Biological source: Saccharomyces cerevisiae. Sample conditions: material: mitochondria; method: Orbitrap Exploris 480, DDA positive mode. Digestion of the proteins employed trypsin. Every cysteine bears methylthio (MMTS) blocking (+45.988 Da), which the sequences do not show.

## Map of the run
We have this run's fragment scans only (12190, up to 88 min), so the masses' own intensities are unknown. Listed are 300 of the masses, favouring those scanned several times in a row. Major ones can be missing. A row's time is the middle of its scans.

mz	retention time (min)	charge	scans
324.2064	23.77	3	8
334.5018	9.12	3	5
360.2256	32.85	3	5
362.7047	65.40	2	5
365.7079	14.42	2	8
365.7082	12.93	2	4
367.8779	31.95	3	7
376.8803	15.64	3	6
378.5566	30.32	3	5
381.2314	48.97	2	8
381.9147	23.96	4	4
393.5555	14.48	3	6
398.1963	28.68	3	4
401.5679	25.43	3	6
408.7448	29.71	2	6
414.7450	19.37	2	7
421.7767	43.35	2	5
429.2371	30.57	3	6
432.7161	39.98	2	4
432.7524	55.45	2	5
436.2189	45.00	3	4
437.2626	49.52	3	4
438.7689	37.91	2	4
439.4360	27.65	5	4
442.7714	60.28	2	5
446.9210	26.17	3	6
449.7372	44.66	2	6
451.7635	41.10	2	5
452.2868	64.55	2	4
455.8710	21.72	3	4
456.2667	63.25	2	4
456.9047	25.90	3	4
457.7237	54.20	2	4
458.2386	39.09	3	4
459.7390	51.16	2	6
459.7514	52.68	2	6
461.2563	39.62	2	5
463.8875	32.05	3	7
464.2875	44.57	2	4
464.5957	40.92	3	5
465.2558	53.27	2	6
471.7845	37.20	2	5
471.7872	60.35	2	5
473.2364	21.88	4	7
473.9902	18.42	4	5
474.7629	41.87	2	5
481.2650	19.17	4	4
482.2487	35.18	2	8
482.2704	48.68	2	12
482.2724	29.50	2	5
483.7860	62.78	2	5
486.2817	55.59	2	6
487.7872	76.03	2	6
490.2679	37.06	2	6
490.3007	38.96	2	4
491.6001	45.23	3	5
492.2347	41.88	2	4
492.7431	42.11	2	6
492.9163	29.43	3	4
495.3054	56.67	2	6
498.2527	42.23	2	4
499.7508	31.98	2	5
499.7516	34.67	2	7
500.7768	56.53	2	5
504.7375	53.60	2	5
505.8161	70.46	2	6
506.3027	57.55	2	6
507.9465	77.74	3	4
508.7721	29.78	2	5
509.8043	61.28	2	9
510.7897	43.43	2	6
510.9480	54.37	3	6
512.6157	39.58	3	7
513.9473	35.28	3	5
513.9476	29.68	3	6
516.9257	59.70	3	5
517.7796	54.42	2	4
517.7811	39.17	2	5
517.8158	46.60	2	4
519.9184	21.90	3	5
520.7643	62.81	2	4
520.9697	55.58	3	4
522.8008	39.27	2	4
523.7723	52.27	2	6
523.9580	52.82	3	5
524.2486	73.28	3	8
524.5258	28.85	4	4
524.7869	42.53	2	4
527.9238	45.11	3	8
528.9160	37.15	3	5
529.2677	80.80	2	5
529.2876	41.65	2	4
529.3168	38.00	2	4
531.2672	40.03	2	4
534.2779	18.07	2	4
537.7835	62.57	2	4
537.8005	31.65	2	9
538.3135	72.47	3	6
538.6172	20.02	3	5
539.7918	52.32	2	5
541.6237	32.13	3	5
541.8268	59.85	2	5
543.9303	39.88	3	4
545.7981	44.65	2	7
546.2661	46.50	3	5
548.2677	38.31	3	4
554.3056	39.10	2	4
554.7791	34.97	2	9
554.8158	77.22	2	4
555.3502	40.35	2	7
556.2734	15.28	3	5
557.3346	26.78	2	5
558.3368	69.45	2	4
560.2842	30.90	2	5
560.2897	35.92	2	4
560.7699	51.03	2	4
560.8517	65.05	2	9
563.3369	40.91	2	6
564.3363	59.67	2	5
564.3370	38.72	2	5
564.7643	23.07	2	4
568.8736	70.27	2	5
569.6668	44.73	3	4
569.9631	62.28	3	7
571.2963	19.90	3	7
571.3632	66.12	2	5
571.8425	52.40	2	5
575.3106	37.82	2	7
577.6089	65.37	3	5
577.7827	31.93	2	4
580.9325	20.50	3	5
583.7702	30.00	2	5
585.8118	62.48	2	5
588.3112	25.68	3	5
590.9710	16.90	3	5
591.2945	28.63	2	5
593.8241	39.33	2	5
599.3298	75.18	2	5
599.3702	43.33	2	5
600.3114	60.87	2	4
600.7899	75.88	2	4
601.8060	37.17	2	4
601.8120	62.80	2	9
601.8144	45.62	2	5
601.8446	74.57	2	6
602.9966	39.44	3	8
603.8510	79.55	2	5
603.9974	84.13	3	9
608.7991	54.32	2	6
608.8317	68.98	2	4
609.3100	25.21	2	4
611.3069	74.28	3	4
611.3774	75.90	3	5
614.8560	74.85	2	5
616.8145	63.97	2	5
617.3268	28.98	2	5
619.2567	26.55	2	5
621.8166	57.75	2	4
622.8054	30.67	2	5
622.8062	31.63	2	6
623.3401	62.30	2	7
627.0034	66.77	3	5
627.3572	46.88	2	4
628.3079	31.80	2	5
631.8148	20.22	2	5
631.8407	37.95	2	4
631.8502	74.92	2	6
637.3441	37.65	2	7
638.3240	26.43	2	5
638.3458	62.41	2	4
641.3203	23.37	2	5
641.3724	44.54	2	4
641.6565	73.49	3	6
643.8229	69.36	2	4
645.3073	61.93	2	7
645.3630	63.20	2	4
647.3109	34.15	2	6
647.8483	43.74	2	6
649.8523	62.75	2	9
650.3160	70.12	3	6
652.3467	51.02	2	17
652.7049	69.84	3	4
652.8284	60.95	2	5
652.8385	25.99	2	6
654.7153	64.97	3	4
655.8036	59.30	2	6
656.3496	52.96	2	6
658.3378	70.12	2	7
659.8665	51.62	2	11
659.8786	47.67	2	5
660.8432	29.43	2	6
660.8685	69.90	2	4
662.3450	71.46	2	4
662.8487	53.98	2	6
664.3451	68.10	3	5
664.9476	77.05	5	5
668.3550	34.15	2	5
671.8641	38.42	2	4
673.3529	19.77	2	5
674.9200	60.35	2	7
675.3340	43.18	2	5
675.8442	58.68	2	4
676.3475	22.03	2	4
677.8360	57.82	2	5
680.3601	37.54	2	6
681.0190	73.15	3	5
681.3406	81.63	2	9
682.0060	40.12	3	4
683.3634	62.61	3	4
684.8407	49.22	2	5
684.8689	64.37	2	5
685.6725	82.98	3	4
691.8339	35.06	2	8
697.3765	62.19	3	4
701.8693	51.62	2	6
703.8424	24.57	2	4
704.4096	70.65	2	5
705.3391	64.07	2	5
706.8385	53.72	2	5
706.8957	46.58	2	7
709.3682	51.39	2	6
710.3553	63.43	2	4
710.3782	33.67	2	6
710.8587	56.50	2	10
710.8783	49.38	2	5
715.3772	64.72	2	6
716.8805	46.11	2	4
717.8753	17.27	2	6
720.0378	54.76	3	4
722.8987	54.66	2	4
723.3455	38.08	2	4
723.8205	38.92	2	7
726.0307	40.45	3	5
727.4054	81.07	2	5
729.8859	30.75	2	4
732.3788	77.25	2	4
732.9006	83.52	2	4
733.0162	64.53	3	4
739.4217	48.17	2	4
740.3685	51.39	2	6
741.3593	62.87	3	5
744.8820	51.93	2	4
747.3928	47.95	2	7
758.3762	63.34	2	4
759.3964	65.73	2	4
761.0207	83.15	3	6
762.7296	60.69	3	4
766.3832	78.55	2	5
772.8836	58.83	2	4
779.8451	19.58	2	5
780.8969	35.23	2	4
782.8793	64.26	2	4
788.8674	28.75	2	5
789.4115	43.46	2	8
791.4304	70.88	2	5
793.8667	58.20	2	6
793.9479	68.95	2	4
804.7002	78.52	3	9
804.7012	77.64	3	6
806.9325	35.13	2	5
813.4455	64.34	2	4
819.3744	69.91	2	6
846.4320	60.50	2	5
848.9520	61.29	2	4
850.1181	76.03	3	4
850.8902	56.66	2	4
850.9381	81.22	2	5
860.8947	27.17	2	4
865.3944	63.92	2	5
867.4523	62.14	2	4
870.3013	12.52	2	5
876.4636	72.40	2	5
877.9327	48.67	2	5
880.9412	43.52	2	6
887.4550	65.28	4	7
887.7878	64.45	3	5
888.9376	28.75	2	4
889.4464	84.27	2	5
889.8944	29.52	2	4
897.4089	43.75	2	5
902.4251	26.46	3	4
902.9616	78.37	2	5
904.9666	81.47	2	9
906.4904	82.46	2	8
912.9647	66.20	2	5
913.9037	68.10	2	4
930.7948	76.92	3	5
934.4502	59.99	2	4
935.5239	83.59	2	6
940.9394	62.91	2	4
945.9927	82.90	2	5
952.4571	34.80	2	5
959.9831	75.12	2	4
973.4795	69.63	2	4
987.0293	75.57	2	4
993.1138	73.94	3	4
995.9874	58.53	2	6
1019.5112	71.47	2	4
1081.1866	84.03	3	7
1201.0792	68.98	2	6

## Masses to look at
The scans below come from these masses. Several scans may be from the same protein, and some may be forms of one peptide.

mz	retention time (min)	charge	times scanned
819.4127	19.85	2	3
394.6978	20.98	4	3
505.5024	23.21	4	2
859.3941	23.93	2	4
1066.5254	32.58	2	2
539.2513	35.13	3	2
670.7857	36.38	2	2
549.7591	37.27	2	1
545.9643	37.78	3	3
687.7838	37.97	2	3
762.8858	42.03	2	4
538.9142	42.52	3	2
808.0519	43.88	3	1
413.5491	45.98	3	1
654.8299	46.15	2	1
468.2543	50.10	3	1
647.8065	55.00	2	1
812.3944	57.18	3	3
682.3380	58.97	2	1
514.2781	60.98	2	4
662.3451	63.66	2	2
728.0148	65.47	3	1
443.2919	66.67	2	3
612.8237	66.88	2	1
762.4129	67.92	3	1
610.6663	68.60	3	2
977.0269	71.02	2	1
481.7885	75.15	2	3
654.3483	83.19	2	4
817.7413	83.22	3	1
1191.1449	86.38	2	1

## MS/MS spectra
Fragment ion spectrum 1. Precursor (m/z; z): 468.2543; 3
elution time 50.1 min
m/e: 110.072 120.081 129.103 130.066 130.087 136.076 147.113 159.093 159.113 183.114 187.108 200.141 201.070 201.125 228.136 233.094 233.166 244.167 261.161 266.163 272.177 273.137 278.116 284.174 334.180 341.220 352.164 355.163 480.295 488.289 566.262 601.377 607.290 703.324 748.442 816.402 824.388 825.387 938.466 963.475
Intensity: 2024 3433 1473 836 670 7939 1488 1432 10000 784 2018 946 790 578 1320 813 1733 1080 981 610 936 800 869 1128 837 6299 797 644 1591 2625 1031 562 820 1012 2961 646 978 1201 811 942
Possible peptides:
1. LNLVFLHGSGMSK - confident, 99%
Source protein: Peroxisomal membrane protein LPX1 (LPX1, Q12405)
Ion assignments: 110.072 -> immonium H | 120.081 -> immonium F | 129.103 -> y1-18 | 130.087 -> y1-17 | 147.113 -> y1 | 200.141 -> a2 | 228.136 -> b2 | 341.220 -> b3 | 352.164 -> y7^2 | 566.262 -> y6 | 703.324 -> y7 | 816.402 -> y8 | 963.475 -> y9

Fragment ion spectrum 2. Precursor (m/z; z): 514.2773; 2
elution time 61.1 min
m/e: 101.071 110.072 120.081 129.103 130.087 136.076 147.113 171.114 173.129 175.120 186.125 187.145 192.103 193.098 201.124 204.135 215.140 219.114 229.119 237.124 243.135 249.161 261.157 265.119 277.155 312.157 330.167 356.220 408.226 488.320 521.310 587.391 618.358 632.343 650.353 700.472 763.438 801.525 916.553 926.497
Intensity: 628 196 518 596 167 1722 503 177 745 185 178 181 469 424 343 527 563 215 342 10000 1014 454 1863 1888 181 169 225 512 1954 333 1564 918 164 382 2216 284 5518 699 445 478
Possible peptides:
1. TYLELFGGK - confident, 99%
Source protein: [Pyruvate dehydrogenase (acetyl-transferring)] kinase 1, mitochondrial (PKP1, P40530)
Ion assignments: 120.081 -> immonium F | 129.103 -> y1-18 | 130.087 -> y1-17 | 136.076 -> immonium Y | 147.113 -> y1 | 186.125 -> y2-18 | 204.135 -> y2 | 215.140 -> internal-LE-28 | 237.124 -> a2 | 243.135 -> internal-LE | 249.161 -> internal-YL-28 | 261.157 -> y3 | 265.119 -> b2 | 277.155 -> internal-YL | 356.220 -> internal-LEL | 408.226 -> y4 | 521.310 -> y5 | 632.343 -> y6-18 | 650.353 -> y6 | 763.438 -> y7 | 926.497 -> y8

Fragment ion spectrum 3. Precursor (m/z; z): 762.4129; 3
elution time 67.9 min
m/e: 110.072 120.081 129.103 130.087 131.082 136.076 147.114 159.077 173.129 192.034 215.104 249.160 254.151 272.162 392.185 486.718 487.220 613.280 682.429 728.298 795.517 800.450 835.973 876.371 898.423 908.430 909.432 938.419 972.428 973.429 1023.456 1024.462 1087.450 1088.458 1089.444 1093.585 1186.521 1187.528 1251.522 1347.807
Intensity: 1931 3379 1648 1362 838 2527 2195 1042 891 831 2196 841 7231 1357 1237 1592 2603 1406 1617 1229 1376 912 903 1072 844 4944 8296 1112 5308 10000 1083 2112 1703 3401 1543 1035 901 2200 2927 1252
Possible peptides:
1. VDAESIAHDPLENVLHATIIK - probable, 90%
Source protein: Glucosidase 2 subunit alpha (ROT2, P38138)
Ion assignments: 110.072 -> immonium H | 129.103 -> y1-18 | 130.087 -> y1-17 | 147.114 -> y1 | 215.104 -> b2 | 682.429 -> y6 | 795.517 -> y7 | 800.450 -> y14^2 | 835.973 -> y15^2 | 938.419 -> b9 | 1093.585 -> y20^2 | 1347.807 -> y12

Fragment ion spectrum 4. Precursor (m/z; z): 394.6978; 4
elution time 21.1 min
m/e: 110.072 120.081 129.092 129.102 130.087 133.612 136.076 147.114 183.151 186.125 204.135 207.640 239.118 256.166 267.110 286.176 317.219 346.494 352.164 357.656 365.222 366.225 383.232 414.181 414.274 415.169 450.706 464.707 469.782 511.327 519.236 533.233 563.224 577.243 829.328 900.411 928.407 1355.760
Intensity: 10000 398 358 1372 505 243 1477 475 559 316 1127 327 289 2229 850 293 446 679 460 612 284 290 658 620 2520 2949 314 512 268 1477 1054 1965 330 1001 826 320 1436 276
Possible peptides:
1. HEFYHDVHPPLGK - confident, 99%
Source protein: Dolichyl-phosphate-mannose--protein mannosyltransferase 2 (PMT2, P31382) (or a close relative)
Ion assignments: 110.072 -> immonium H | 120.081 -> immonium F | 129.102 -> y1-18 | 130.087 -> y1-17 | 136.076 -> immonium Y | 147.114 -> y1 | 186.125 -> y2-18 | 204.135 -> y2 | 207.640 -> y4^2 | 239.118 -> a2 | 256.166 -> y5^2 | 267.110 -> b2 | 317.219 -> y3 | 352.164 -> internal-HDV | 357.656 -> b5^2 | 365.222 -> internal-PPLG | 414.181 -> b3 | 414.274 -> y4 | 415.169 -> b6^2 | 464.707 -> b7^2 | 511.327 -> y5 | 533.233 -> b8^2 | 563.224 -> internal-FYHD | 577.243 -> b4 | 829.328 -> b6 | 900.411 -> a7 | 928.407 -> b7

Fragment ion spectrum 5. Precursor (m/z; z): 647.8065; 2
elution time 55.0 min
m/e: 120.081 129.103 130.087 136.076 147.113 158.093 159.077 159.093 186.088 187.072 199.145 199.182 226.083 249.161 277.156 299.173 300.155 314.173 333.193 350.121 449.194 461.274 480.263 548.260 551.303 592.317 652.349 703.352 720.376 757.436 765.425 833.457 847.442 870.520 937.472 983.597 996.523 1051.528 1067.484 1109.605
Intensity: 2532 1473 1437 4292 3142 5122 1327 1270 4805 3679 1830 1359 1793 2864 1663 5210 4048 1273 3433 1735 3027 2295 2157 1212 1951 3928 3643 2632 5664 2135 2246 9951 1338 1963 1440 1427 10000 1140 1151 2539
Possible peptides:
1. ENNGDITAFWK - confident, 99%
Source protein: Peroxisomal adenine nucleotide transporter 1 (ANT1, Q06497)
Ion assignments: 120.081 -> immonium F | 129.103 -> y1-18 | 130.087 -> y1-17 | 147.113 -> y1 | 159.093 -> immonium W | 226.083 -> b2-18 | 333.193 -> y2 | 480.263 -> y3 | 551.303 -> y4 | 652.349 -> y5 | 765.425 -> y6 | 937.472 -> y8 | 1051.528 -> y9

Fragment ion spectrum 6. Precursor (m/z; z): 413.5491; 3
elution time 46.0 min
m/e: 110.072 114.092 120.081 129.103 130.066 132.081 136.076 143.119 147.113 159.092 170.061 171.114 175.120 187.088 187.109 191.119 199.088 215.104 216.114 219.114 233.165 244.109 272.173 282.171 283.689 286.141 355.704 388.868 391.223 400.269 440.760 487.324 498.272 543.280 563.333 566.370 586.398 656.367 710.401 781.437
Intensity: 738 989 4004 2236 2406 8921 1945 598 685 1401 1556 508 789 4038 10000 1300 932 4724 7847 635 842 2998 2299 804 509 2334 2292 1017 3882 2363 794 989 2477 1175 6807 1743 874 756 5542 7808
Possible peptides:
1. GWDVAFYKPR - confident, 99%
Source protein: Vacuolar membrane protease (PFF1, P38244) (or a close relative)
Ion assignments: 120.081 -> immonium F | 136.076 -> immonium Y | 143.119 -> internal-VA-28 | 159.092 -> immonium W | 171.114 -> internal-VA | 175.120 -> y1 | 187.109 -> internal-DV-28 | 191.119 -> internal-AF-28 | 215.104 -> internal-DV | 216.114 -> a2 | 219.114 -> internal-AF | 244.109 -> b2 | 272.173 -> y2 | 282.171 -> y4^2 | 286.141 -> internal-DVA | 355.704 -> y5^2 | 391.223 -> y6^2 | 400.269 -> y3 | 440.760 -> y7^2 | 498.272 -> y8^2 | 563.333 -> y4 | 710.401 -> y5 | 781.437 -> y6

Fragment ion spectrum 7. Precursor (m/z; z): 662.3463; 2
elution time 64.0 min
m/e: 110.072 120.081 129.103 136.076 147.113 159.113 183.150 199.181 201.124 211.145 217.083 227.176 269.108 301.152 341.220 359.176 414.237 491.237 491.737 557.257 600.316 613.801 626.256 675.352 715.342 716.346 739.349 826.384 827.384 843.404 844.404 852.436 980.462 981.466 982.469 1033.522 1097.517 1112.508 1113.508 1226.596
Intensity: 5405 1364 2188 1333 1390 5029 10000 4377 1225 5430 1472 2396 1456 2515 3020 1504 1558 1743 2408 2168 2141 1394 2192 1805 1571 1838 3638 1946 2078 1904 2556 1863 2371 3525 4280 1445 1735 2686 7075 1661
Possible peptides:
1. LLNMILSM[+15.9949]MNK - possible, 50%
2. LLNMILSMM[+15.9949]NK - possible, 45%
The site of the modification is ambiguous.
Source protein: Small ribosomal subunit protein uS3m (VAR1, P02381)
Ion assignments, taking the likeliest candidate: 129.103 -> y1-18 | 147.113 -> y1 | 199.181 -> a2 | 227.176 -> b2 | 341.220 -> b3 | 675.352 -> y6-64 | 739.349 -> y6 | 852.436 -> y7 | 1033.522 -> y9-64 | 1097.517 -> y9

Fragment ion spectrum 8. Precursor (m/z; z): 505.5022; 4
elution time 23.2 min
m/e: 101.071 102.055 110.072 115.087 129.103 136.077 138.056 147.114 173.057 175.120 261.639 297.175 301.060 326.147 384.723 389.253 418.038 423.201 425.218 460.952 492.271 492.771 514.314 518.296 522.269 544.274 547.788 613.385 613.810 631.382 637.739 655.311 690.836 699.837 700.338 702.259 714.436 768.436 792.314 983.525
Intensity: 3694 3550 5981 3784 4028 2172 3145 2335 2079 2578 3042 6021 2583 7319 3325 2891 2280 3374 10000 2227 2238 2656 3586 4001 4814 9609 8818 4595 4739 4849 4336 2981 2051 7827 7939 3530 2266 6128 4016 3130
Possible peptides:
1. STHVPVGDDQSQHLELTR - confident, 99%
Source protein: Tryptophan--tRNA ligase, mitochondrial (MSW1, P04803)
Ion assignments: 101.071 -> immonium Q | 102.055 -> immonium E | 110.072 -> immonium H | 173.057 -> internal-GD | 175.120 -> y1 | 261.639 -> b5^2 | 326.147 -> b3 | 384.723 -> y6^2 | 389.253 -> y3 | 425.218 -> b4 | 492.271 -> y8^2 | 492.771 -> y8^2 13C | 518.296 -> y4 | 522.269 -> b5 | 547.788 -> y9-17^2 | 613.810 -> y10^2 | 631.382 -> y5 | 690.836 -> y12-18^2 | 699.837 -> y12^2 | 700.338 -> y12^2 13C | 768.436 -> y6 | 983.525 -> y8

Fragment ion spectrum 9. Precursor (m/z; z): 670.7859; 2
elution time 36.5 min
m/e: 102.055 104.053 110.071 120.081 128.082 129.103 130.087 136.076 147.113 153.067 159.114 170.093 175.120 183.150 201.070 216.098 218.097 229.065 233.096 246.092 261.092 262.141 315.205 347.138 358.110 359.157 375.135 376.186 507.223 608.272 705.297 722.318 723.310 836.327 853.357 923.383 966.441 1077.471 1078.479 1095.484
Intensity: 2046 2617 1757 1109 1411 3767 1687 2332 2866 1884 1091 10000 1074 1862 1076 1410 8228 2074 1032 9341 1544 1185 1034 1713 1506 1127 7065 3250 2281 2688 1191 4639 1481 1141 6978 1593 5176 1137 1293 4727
Possible peptides:
1. NMEIMNTMNDK - confident, 99%
Source protein: Small ribosomal subunit protein uS3m (VAR1, P02381)
Ion assignments: 102.055 -> immonium E | 104.053 -> immonium M | 129.103 -> y1-18 | 130.087 -> y1-17 | 147.113 -> y1 | 216.098 -> internal-NT | 218.097 -> a2 | 229.065 -> b2-17 | 233.096 -> internal-TM | 246.092 -> b2 | 261.092 -> internal-ME | 262.141 -> y2 | 347.138 -> a3 | 358.110 -> b3-17 | 359.157 -> y3-17 | 375.135 -> b3 | 376.186 -> y3 | 507.223 -> y4 | 608.272 -> y5 | 722.318 -> y6 | 836.327 -> y7-17 | 853.357 -> y7 | 966.441 -> y8 | 1077.471 -> y9-18 | 1078.479 -> y9-18 13C | 1095.484 -> y9

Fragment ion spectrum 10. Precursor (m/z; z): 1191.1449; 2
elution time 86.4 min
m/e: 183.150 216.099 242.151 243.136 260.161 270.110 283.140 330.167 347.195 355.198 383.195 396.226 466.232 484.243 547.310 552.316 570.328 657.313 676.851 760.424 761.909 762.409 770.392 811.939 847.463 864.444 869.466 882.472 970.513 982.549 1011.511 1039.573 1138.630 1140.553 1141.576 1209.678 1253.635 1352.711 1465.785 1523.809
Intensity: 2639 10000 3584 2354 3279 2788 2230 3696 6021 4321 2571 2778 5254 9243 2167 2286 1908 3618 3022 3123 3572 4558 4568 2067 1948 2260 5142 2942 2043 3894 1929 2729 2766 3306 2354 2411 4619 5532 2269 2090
Possible peptides:
1. DGPITPSTIEELVLGVAAASISQL - confident, 99%
Source protein: Peroxisomal adenine nucleotide transporter 1 (ANT1, Q06497)
Ion assignments: 216.099 -> internal-SQ | 242.151 -> y2-18 | 243.136 -> y2-17 | 260.161 -> y2 | 270.110 -> b3 | 330.167 -> y3-17 | 347.195 -> y3 | 355.198 -> a4 | 383.195 -> b4 | 466.232 -> b5-18 | 484.243 -> b5 | 547.310 -> y5 | 657.313 -> internal-PSTIEE | 760.424 -> y8 | 864.444 -> b9-18 | 1011.511 -> b10 | 1140.553 -> b11 | 1253.635 -> b12 | 1352.711 -> b13 | 1465.785 -> b14

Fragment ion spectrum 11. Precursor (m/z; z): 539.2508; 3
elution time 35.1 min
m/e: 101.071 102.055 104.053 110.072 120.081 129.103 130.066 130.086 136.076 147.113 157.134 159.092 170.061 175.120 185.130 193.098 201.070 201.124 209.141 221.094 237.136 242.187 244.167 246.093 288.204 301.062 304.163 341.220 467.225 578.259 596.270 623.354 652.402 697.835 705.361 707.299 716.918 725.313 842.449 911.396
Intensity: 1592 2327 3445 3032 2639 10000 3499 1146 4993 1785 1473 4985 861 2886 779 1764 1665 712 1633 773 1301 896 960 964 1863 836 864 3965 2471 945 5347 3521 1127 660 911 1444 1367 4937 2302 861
Possible peptides:
1. LKYGENWEEYER - confident, 99%
Source protein: Delta(14)-sterol reductase ERG24 (ERG24, P32462)
Ion assignments: 102.055 -> immonium E | 136.076 -> immonium Y | 159.092 -> immonium W | 175.120 -> y1 | 242.187 -> b2 | 304.163 -> y2 | 467.225 -> y3 | 578.259 -> y4-18 | 596.270 -> y4 | 705.361 -> b6 | 707.299 -> y5-18 | 725.313 -> y5 | 911.396 -> y6

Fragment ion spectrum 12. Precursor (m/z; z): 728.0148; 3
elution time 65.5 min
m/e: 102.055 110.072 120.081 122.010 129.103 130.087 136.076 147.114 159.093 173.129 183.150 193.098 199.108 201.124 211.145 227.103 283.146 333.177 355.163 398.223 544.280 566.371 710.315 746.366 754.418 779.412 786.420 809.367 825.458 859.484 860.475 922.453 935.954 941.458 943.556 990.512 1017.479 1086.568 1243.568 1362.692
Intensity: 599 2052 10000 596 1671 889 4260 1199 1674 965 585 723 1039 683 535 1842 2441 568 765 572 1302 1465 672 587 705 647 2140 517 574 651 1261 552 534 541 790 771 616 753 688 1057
Possible peptides:
1. FYENQHPFQGFPGWLGEK selected as M+1 - probable, 85%
Source protein: Protein MSO1 (MSO1, P53604)
Ion assignments: 102.055 -> immonium E | 110.072 -> immonium H | 120.081 -> immonium F | 129.103 -> y1-18 | 130.087 -> y1-17 | 136.076 -> immonium Y | 147.114 -> y1 | 159.093 -> immonium W | 283.146 -> a2 | 333.177 -> y3 | 786.420 -> y7 | 935.954 -> y16^2 | 990.512 -> y9 | 1017.479 -> y17^2 | 1362.692 -> y12

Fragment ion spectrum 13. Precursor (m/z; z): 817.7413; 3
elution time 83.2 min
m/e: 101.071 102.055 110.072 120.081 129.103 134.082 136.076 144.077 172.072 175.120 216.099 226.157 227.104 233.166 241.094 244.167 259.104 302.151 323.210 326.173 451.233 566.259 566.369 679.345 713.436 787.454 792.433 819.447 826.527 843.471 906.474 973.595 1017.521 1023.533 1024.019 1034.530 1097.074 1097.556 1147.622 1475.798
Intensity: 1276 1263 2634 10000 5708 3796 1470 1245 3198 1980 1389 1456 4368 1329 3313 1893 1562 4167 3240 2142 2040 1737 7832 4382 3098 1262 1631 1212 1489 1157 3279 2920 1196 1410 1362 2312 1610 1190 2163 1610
Possible peptides:
1. NGSFFTNAHSQILQNIIDFER - confident, 99%
Source protein: Peroxisomal membrane protein LPX1 (LPX1, Q12405)
Ion assignments: 101.071 -> immonium Q | 102.055 -> immonium E | 110.072 -> immonium H | 120.081 -> immonium F | 144.077 -> a2 | 172.072 -> b2 | 175.120 -> y1 | 216.099 -> internal-TN | 241.094 -> b3-18 | 259.104 -> b3 | 451.233 -> y3 | 566.259 -> y4 | 679.345 -> y5 | 792.433 -> y6 | 906.474 -> y7 | 1017.521 -> y8-17 | 1023.533 -> y17^2 | 1034.530 -> y8 | 1097.074 -> y18^2 | 1147.622 -> y9 | 1475.798 -> y12

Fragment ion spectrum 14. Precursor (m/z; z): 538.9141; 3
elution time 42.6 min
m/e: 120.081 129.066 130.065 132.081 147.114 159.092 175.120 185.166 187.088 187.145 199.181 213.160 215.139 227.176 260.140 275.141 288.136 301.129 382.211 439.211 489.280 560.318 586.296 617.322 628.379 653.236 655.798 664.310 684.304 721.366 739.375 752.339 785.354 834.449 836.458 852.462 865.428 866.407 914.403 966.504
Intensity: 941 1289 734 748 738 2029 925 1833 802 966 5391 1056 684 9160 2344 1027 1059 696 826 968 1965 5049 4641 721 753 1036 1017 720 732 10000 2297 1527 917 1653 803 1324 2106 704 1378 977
Possible peptides:
1. TWWNIETHENER - probable, 90%
Source protein: Dolichyl-phosphate-mannose--protein mannosyltransferase 2 (PMT2, P31382) (or a close relative)
Ion assignments: 159.092 -> immonium W | 175.120 -> y1 | 260.140 -> a2 | 288.136 -> b2 | 655.798 -> y10-17^2 | 664.310 -> y10^2 | 684.304 -> y5 | 785.354 -> y6 | 914.403 -> y7

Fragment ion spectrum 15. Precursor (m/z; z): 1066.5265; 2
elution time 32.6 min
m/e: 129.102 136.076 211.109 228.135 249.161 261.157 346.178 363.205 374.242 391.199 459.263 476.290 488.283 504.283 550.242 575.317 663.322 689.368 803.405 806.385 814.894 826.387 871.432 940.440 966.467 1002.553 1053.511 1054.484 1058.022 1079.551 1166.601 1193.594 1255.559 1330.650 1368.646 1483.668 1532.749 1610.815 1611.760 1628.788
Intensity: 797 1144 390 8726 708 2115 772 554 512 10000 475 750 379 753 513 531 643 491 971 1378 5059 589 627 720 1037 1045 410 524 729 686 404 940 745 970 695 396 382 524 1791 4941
Possible peptides:
1. LNYIPSNHNLYNNSNINK - confident, 99%
Source protein: Small ribosomal subunit protein uS3m (VAR1, P02381)
Ion assignments: 129.102 -> y1-18 | 136.076 -> immonium Y | 211.109 -> b2-17 | 228.135 -> b2 | 261.157 -> y2 | 363.205 -> a3 | 374.242 -> y3 | 391.199 -> b3 | 476.290 -> a4 | 488.283 -> y4 | 504.283 -> b4 | 550.242 -> internal-PSNHN | 575.317 -> y5 | 663.322 -> internal-PSNHNL | 803.405 -> y7 | 806.385 -> y14-17^2 | 814.894 -> y14^2 | 871.432 -> y15^2 | 966.467 -> y8 | 1053.511 -> b9 | 1058.022 -> parent-17^2 | 1079.551 -> y9 | 1166.601 -> b10 | 1193.594 -> y10 | 1330.650 -> y11 | 1611.760 -> y14-17 | 1628.788 -> y14

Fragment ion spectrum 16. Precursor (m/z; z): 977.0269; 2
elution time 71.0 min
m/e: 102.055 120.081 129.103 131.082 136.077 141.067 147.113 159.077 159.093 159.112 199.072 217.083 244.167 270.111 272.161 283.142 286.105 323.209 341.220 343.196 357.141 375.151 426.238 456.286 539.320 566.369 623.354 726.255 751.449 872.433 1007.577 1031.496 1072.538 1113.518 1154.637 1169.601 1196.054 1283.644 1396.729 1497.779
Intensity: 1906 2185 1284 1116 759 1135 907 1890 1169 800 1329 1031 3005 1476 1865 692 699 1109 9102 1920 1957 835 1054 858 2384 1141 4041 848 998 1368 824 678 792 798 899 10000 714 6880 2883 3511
Possible peptides:
1. TGLALTINPSITYASFQR - confident, 99%
Source protein: Peroxisomal adenine nucleotide transporter 1 (ANT1, Q06497)
Ion assignments: 120.081 -> immonium F | 131.082 -> a2 | 136.077 -> immonium Y | 141.067 -> b2-18 | 159.077 -> b2 | 244.167 -> a3 | 272.161 -> b3 | 343.196 -> b4 | 426.238 -> internal-TINP | 456.286 -> b5 | 539.320 -> b6-18 | 872.433 -> y7 | 1072.538 -> y9 | 1169.601 -> y10 | 1283.644 -> y11 | 1396.729 -> y12 | 1497.779 -> y13

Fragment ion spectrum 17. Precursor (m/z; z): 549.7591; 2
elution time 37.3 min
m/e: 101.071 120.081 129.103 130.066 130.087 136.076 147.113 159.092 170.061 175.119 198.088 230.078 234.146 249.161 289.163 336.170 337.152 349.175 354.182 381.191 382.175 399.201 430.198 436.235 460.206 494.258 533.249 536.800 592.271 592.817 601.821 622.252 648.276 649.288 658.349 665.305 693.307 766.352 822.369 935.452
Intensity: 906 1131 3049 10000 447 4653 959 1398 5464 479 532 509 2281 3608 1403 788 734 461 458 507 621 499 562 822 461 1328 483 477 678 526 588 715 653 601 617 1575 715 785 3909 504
Possible peptides:
1. YISLNDMDK - confident, 99%
Source protein: Small ribosomal subunit protein uS3m (VAR1, P02381)
Ion assignments: 129.103 -> y1-18 | 130.087 -> y1-17 | 136.076 -> immonium Y | 147.113 -> y1 | 249.161 -> a2 | 622.252 -> y5 | 822.369 -> y7 | 935.452 -> y8

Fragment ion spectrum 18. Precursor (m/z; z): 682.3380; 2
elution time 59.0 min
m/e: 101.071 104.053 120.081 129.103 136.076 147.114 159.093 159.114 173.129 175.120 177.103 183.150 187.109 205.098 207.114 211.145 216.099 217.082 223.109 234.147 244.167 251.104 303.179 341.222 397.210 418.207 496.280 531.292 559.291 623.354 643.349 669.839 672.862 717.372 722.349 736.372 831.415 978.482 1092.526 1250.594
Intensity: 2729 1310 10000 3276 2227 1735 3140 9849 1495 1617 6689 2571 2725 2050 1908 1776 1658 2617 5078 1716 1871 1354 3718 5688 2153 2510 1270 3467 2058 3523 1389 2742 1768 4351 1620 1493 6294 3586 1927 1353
Possible peptides:
1. LGTNFNWIDGAR - confident, 99%
Source protein: Peroxisomal membrane protein LPX1 (LPX1, Q12405)
Ion assignments: 120.081 -> immonium F | 159.093 -> immonium W | 175.120 -> y1 | 244.167 -> a3 | 303.179 -> y3 | 418.207 -> y4 | 531.292 -> y5 | 717.372 -> y6 | 831.415 -> y7 | 978.482 -> y8 | 1092.526 -> y9 | 1250.594 -> y11

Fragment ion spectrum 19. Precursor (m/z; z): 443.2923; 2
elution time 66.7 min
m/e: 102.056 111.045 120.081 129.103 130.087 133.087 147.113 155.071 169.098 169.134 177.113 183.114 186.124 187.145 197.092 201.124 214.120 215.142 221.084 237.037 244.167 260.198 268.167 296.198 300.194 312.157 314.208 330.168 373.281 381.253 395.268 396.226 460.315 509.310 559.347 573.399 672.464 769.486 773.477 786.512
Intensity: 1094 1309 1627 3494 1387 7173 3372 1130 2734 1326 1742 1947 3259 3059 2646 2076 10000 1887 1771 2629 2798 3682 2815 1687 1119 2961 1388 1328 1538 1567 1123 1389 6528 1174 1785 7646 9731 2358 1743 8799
Possible peptides:
1. VNVLSLLK - confident, 99%
Source protein: Dol-P-Man:Man(7)GlcNAc(2)-PP-Dol alpha-1,6-mannosyltransferase (ALG12, P53730)
Ion assignments: 129.103 -> y1-18 | 130.087 -> y1-17 | 147.113 -> y1 | 183.114 -> internal-LS-18 | 186.124 -> a2 | 197.092 -> b2-17 | 201.124 -> internal-LS | 214.120 -> b2 | 260.198 -> y2 | 296.198 -> internal-LSL-18 | 300.194 -> internal-VLS | 314.208 -> internal-LSL | 373.281 -> y3 | 460.315 -> y4 | 573.399 -> y5 | 672.464 -> y6 | 769.486 -> y7-17 | 786.512 -> y7

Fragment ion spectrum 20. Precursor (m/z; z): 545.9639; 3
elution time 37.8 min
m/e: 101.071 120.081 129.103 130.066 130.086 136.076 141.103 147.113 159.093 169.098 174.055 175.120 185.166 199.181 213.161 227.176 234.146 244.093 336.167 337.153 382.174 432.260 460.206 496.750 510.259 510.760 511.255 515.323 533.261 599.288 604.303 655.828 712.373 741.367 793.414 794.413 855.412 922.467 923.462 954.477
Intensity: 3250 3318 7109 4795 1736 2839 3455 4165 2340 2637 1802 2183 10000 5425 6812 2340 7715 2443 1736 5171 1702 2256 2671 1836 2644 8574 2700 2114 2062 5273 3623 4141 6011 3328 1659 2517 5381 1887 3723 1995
Possible peptides:
1. VLLIDQVNHGDSAVR - confident, 99%
Source protein: Peroxisomal membrane protein LPX1 (LPX1, Q12405)
Ion assignments: 101.071 -> immonium Q | 175.120 -> y1 | 185.166 -> a2 | 213.161 -> b2 | 432.260 -> y4 | 533.261 -> y10-17^2 | 599.288 -> y11^2 | 604.303 -> y6 | 655.828 -> y12^2 | 712.373 -> y13^2 | 741.367 -> y7 | 855.412 -> y8 | 954.477 -> y9

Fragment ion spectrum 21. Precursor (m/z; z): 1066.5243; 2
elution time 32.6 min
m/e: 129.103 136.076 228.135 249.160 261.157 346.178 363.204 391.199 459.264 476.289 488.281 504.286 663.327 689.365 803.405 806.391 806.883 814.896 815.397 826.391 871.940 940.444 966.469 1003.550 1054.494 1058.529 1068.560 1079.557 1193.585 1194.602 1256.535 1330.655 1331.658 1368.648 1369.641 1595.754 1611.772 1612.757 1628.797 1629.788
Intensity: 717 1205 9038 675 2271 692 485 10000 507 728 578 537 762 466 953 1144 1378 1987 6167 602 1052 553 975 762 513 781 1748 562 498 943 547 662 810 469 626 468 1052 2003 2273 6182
The same precursor as scan 15 and at about the same time. The peaks in common include that scan's y2, y4, y7, y8, y9, y11, y14 and y14^2.
Possible peptides:
1. LNYIPSNHNLYNNSNINK - probable, 90%
Source protein: Small ribosomal subunit protein uS3m (VAR1, P02381)
Ion assignments: 129.103 -> y1-18 | 136.076 -> immonium Y | 228.135 -> b2 | 261.157 -> y2 | 363.204 -> a3 | 391.199 -> b3 | 476.289 -> a4 | 488.281 -> y4 | 504.286 -> b4 | 663.327 -> internal-PSNHNL | 689.365 -> y6 | 803.405 -> y7 | 806.391 -> y14-17^2 | 814.896 -> y14^2 | 966.469 -> y8 | 1079.557 -> y9 | 1330.655 -> y11 | 1331.658 -> y11 13C | 1611.772 -> y14-17 | 1628.797 -> y14

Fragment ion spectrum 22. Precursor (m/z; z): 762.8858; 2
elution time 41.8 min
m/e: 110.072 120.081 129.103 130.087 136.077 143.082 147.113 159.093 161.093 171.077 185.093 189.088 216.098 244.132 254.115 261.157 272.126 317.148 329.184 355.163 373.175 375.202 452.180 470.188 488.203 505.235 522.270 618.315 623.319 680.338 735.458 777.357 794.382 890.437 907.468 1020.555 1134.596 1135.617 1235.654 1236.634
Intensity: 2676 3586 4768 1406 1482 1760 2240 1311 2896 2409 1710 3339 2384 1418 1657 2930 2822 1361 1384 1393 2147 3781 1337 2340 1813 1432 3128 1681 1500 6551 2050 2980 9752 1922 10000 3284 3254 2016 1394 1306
Possible peptides:
1. TSTTNLLNGTFNNK - confident, 99%
Source protein: Small ribosomal subunit protein uS3m (VAR1, P02381)
Ion assignments: 120.081 -> immonium F | 129.103 -> y1-18 | 130.087 -> y1-17 | 147.113 -> y1 | 161.093 -> a2 | 171.077 -> b2-18 | 189.088 -> b2 | 216.098 -> internal-TN | 244.132 -> y2-17 | 261.157 -> y2 | 272.126 -> b3-18 | 317.148 -> internal-TTN | 329.184 -> internal-TNL | 373.175 -> b4-18 | 375.202 -> y3 | 488.203 -> b5-17 | 505.235 -> b5 | 522.270 -> y4 | 618.315 -> b6 | 623.319 -> y5 | 680.338 -> y6 | 777.357 -> y7-17 | 794.382 -> y7 | 890.437 -> y8-17 | 907.468 -> y8 | 1020.555 -> y9 | 1134.596 -> y10 | 1235.654 -> y11

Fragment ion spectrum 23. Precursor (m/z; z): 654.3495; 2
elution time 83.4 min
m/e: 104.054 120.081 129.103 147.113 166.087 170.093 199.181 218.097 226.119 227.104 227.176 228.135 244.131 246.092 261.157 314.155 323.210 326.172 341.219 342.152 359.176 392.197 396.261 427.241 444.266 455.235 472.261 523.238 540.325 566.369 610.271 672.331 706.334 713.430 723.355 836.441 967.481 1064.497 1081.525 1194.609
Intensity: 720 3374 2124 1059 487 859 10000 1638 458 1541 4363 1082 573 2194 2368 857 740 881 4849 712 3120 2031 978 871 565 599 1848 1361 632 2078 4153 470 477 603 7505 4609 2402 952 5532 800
Possible peptides:
1. LLNMILSMMNK - confident, 99%
Source protein: Small ribosomal subunit protein uS3m (VAR1, P02381)
Ion assignments: 104.054 -> immonium M | 129.103 -> y1-18 | 147.113 -> y1 | 199.181 -> a2 | 218.097 -> internal-NM-28 | 227.176 -> b2 | 228.135 -> internal-LN | 244.131 -> y2-17 | 246.092 -> internal-NM | 261.157 -> y2 | 323.210 -> b3-18 | 341.219 -> b3 | 359.176 -> internal-LNM | 392.197 -> y3 | 444.266 -> a4 | 455.235 -> b4-17 | 472.261 -> b4 | 523.238 -> y4 | 610.271 -> y5 | 706.334 -> y6-17 | 723.355 -> y6 | 836.441 -> y7 | 967.481 -> y8 | 1064.497 -> y9-17 | 1081.525 -> y9 | 1194.609 -> y10

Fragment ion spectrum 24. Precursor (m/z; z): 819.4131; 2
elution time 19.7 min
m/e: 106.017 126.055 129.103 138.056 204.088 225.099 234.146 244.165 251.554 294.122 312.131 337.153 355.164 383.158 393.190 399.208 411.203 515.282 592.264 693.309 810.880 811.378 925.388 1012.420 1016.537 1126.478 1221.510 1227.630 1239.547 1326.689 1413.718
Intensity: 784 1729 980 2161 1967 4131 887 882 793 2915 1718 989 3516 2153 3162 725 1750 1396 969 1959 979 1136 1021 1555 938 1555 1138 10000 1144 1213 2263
Possible peptides:
1. SHSVPDLNTATPSSPK - probable, 90%
Source protein: Low affinity vacuolar monovalent cation/H(+) antiporter (VNX1, P42839)
Ion assignments: 129.103 -> y1-18 | 225.099 -> b2 | 244.165 -> y2 | 294.122 -> b3-18 | 312.131 -> b3 | 393.190 -> b4-18 | 411.203 -> b4 | 515.282 -> y5 | 1227.630 -> y12 | 1326.689 -> y13 | 1413.718 -> y14

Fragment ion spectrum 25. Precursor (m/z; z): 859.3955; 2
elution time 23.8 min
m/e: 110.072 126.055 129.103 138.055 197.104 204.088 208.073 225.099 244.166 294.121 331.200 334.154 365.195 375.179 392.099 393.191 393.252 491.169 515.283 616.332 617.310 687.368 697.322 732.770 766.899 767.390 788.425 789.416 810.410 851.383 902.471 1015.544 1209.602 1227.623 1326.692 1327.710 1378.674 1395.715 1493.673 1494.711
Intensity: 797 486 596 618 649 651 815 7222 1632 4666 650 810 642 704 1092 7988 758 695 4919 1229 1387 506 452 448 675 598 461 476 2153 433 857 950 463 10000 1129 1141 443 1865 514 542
Compared with scan 24, this peptide measures about 79.96 Da heavier. Shared peaks include that scan's b2, y2, y5, y12 and y13. Moved by the same mass: that scan's b3 to 392.099, b4 to 491.169.
Possible peptides:
1. SHS[+79.9663]VPDLNTATPSSPK - confident, 99%
Source protein: Low affinity vacuolar monovalent cation/H(+) antiporter (VNX1, P42839)
Ion assignments: 110.072 -> immonium H | 129.103 -> y1-18 | 197.104 -> a2 | 225.099 -> b2 | 244.166 -> y2 | 294.121 -> b3-98 | 331.200 -> y3 | 392.099 -> b3 | 393.191 -> b4-98 | 491.169 -> b4 | 515.283 -> y5 | 616.332 -> y6 | 687.368 -> y7 | 766.899 -> y15-98^2 | 788.425 -> y8 | 810.410 -> parent-98^2 | 1015.544 -> y10 | 1209.602 -> y12-18 | 1227.623 -> y12 | 1326.692 -> y13 | 1395.715 -> y14-98

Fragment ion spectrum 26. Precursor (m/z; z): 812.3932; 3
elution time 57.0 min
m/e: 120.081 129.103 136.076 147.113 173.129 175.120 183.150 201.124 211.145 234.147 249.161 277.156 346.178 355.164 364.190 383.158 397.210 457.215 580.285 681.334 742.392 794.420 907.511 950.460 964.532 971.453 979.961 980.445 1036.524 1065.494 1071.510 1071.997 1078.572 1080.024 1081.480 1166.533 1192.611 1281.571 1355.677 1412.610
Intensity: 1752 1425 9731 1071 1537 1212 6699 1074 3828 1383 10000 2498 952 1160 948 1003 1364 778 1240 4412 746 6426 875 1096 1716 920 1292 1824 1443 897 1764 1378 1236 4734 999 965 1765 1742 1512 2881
Possible peptides:
1. YISLNDMDKYNNGILTNYQR - confident, 99%
Source protein: Small ribosomal subunit protein uS3m (VAR1, P02381)
Ion assignments: 136.076 -> immonium Y | 173.129 -> internal-IS-28 | 175.120 -> y1 | 201.124 -> internal-IS | 249.161 -> a2 | 277.156 -> b2 | 346.178 -> b3-18 | 364.190 -> b3 | 580.285 -> y4 | 681.334 -> y5 | 742.392 -> y12^2 | 794.420 -> y6 | 907.511 -> y7 | 964.532 -> y8 | 971.453 -> y16-17^2 | 979.961 -> y16^2 | 1071.510 -> y18-17^2 | 1078.572 -> y9 | 1080.024 -> y18^2 | 1192.611 -> y10 | 1355.677 -> y11

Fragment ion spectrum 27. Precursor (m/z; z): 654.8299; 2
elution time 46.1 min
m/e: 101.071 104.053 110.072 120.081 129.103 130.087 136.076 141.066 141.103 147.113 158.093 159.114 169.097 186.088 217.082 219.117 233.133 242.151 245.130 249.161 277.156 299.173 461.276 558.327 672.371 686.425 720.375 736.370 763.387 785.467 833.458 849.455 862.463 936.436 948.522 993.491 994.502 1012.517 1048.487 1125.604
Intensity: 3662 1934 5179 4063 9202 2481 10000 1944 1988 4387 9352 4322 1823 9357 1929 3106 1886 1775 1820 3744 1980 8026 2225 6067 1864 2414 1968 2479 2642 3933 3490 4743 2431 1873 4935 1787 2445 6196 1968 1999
Possible peptides:
1. APFMVSTIDAEK - probable, 90%
Source protein: Proline dehydrogenase, mitochondrial (PUT1, P09368)
Ion assignments: 104.053 -> immonium M | 120.081 -> immonium F | 129.103 -> y1-18 | 130.087 -> y1-17 | 141.103 -> a2 | 147.113 -> y1 | 169.097 -> b2 | 763.387 -> y7 | 862.463 -> y8 | 993.491 -> y9

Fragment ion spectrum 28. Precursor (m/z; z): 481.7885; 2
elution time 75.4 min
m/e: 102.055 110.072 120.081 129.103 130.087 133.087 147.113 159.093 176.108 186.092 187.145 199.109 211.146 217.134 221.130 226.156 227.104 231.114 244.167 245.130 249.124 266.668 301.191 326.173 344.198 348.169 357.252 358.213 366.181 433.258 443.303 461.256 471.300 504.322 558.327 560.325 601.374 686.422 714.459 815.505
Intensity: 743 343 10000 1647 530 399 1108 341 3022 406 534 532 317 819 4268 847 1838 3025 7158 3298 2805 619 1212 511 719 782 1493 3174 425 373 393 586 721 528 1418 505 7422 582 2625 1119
Possible peptides:
1. FTIPFLPK - confident, 99%
Source protein: Mitochondrial inner membrane protein SHH4 (SHH4, Q06236)
Ion assignments: 120.081 -> immonium F | 129.103 -> y1-18 | 130.087 -> y1-17 | 147.113 -> y1 | 211.146 -> internal-IP | 217.134 -> internal-PF-28 | 221.130 -> a2 | 226.156 -> y2-18 | 231.114 -> b2-18 | 244.167 -> y2 | 245.130 -> internal-PF | 249.124 -> b2 | 301.191 -> y5^2 | 344.198 -> b3-18 | 357.252 -> y3 | 358.213 -> internal-IPF | 471.300 -> internal-IPFL | 504.322 -> y4 | 601.374 -> y5 | 714.459 -> y6 | 815.505 -> y7

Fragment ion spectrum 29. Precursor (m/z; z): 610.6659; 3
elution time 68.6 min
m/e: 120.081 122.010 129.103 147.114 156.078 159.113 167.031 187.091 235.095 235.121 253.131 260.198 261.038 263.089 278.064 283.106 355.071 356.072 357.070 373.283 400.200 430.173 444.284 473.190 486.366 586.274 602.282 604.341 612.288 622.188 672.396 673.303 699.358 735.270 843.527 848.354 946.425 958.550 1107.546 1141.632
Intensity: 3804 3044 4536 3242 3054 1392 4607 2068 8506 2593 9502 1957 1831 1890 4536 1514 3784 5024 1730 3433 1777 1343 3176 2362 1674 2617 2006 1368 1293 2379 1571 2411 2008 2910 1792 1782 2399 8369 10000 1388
Possible peptides:
1. EGNFLKPMLQDLPSIK - probable, 90%
Source protein: Vacuolar membrane protease (PFF1, P38244) (or a close relative)
Ion assignments: 120.081 -> immonium F | 129.103 -> y1-18 | 147.114 -> y1 | 260.198 -> y2 | 283.106 -> b3-18 | 430.173 -> b4-18 | 444.284 -> y4 | 672.396 -> y6 | 1141.632 -> y10

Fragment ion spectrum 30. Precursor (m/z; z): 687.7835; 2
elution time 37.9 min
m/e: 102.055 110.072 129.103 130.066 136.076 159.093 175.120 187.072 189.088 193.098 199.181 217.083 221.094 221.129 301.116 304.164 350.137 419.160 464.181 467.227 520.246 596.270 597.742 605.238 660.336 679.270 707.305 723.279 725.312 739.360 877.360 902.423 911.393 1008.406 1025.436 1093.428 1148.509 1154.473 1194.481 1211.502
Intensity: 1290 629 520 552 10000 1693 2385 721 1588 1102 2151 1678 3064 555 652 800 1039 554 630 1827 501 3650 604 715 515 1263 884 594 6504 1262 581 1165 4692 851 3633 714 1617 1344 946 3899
Compared with scan 11, this peptide measures about 241.18 Da lighter. The peaks in common include that scan's y1, y2, y3, y4, y5 and y6. Moved by the same mass: that scan's b6 to 464.181 (b4 here).
Possible peptides:
1. YGENWEEYER - confident, 99%
Source protein: Delta(14)-sterol reductase ERG24 (ERG24, P32462)
Ion assignments: 102.055 -> immonium E | 136.076 -> immonium Y | 159.093 -> immonium W | 175.120 -> y1 | 187.072 -> internal-GE | 193.098 -> a2 | 221.094 -> b2 | 301.116 -> internal-GEN | 304.164 -> y2 | 350.137 -> b3 | 464.181 -> b4 | 467.227 -> y3 | 596.270 -> y4 | 597.742 -> y9-17^2 | 679.270 -> parent-17^2 | 707.305 -> y5-18 | 725.312 -> y5 | 911.393 -> y6 | 1008.406 -> y7-17 | 1025.436 -> y7 | 1154.473 -> y8 | 1194.481 -> y9-17 | 1211.502 -> y9

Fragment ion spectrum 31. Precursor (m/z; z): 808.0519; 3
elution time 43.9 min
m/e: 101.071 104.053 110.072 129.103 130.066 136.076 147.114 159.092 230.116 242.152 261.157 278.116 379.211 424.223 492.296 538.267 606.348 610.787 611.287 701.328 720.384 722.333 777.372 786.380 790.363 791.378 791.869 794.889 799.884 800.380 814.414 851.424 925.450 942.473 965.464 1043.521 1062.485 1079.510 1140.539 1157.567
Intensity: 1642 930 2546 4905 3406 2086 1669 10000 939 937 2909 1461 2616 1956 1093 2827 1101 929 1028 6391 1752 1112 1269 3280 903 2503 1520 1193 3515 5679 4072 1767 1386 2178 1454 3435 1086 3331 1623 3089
Possible peptides:
1. LQHLNNMNNWNTQIYNYNK - confident, 99%
Source protein: Small ribosomal subunit protein uS3m (VAR1, P02381)
Ion assignments: 101.071 -> immonium Q | 104.053 -> immonium M | 110.072 -> immonium H | 129.103 -> y1-18 | 136.076 -> immonium Y | 147.114 -> y1 | 159.092 -> immonium W | 230.116 -> internal-TQ | 242.152 -> b2 | 261.157 -> y2 | 278.116 -> internal-YN | 379.211 -> b3 | 424.223 -> y3 | 492.296 -> b4 | 538.267 -> y4 | 701.328 -> y5 | 720.384 -> b6 | 777.372 -> y12-18^2 | 814.414 -> y6 | 851.424 -> b7 | 925.450 -> y7-17 | 942.473 -> y7 | 965.464 -> b8 | 1043.521 -> y8 | 1062.485 -> b9-17 | 1079.510 -> b9 | 1140.539 -> y9-17 | 1157.567 -> y9

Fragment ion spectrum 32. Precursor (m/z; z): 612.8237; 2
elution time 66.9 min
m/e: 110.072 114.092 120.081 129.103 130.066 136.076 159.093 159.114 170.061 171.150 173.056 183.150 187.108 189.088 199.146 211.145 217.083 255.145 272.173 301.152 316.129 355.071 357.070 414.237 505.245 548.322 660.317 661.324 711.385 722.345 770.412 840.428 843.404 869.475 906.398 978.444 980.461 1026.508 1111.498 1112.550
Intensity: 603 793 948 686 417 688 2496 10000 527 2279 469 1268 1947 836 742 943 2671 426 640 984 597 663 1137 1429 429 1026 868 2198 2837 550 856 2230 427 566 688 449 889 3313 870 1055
Possible peptides:
1. VVWEYYLPR - confident, 99%
Source protein: Peroxisomal membrane protein LPX1 (LPX1, Q12405)
Ion assignments: 136.076 -> immonium Y | 159.093 -> immonium W | 171.150 -> a2 | 199.146 -> b2 | 255.145 -> y2-17 | 272.173 -> y2 | 505.245 -> y7-17^2 | 548.322 -> y4 | 711.385 -> y5 | 840.428 -> y6 | 1026.508 -> y7

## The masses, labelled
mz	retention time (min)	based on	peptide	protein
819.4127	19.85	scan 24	SHSVPDLNTATPSSPK	VNX1
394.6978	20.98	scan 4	HEFYHDVHPPLGK	PMT2 (or a close relative)
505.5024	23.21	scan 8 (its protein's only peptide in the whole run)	STHVPVGDDQSQHLELTR	MSW1 (rests on one peptide)
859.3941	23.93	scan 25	SHS[+79.9663]VPDLNTATPSSPK	VNX1
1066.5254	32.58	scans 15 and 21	LNYIPSNHNLYNNSNINK	VAR1
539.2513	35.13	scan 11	LKYGENWEEYER	ERG24
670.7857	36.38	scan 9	NMEIMNTMNDK	VAR1
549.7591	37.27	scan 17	YISLNDMDK	VAR1
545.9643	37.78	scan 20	VLLIDQVNHGDSAVR	LPX1
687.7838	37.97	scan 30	YGENWEEYER	ERG24
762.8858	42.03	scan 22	TSTTNLLNGTFNNK	VAR1
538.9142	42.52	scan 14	TWWNIETHENER	PMT2 (or a close relative)
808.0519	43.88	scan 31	LQHLNNMNNWNTQIYNYNK	VAR1
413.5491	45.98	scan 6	GWDVAFYKPR	PFF1 (or a close relative)
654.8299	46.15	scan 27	APFMVSTIDAEK	PUT1
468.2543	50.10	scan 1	LNLVFLHGSGMSK	LPX1
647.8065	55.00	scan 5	ENNGDITAFWK	ANT1
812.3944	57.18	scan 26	YISLNDMDKYNNGILTNYQR	VAR1
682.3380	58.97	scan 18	LGTNFNWIDGAR	LPX1
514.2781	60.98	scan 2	TYLELFGGK	PKP1
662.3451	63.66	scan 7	LLNMILSM[+15.9949]MNK (site uncertain)	VAR1
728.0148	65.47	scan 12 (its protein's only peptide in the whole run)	FYENQHPFQGFPGWLGEK selected as M+1	MSO1 (rests on one peptide)
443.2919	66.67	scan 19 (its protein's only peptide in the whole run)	VNVLSLLK	ALG12 (rests on one peptide)
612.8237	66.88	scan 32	VVWEYYLPR	LPX1
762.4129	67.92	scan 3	VDAESIAHDPLENVLHATIIK	ROT2
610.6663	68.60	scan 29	EGNFLKPMLQDLPSIK	PFF1 (or a close relative)
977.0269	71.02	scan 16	TGLALTINPSITYASFQR	ANT1
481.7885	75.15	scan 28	FTIPFLPK	SHH4
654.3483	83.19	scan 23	LLNMILSMMNK	VAR1
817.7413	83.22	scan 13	NGSFFTNAHSQILQNIIDFER	LPX1
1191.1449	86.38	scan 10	DGPITPSTIEELVLGVAAASISQL	ANT1

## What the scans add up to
- Scans 1, 13, 18, 20 and 32: 5 peptides of Peroxisomal membrane protein LPX1 (LPX1, Q12405). These scans cover residues 53-74, 89-103, 108-119 and 220-240 of its 387 residues.
- Scans 4 and 14: 2 peptides of Dolichyl-phosphate-mannose--protein mannosyltransferase 2 (PMT2, P31382). These scans cover residues 106-118 and 522-533 of its 759 residues. Each could also come from a close relative.
- Scans 5, 10 and 16: 3 peptides of Peroxisomal adenine nucleotide transporter 1 (ANT1, Q06497). These scans cover residues 117-140, 173-183 and 187-204 of its 328 residues.
- Scans 6 and 29: 2 peptides of Vacuolar membrane protease (PFF1, P38244). These scans cover residues 287-296 and 746-761 of its 976 residues. Each could also come from a close relative.
- Scans 7, 9, 15, 17, 21, 22, 23, 26 and 31: 7 peptides of Small ribosomal subunit protein uS3m (VAR1, P02381). These scans cover residues 5-15, 84-113, 223-242, 342-355 and 368-385 of its 398 residues.
- Scans 11 and 30: 2 peptides of Delta(14)-sterol reductase ERG24 (ERG24, P32462). These scans cover residues 416-427 of its 438 residues.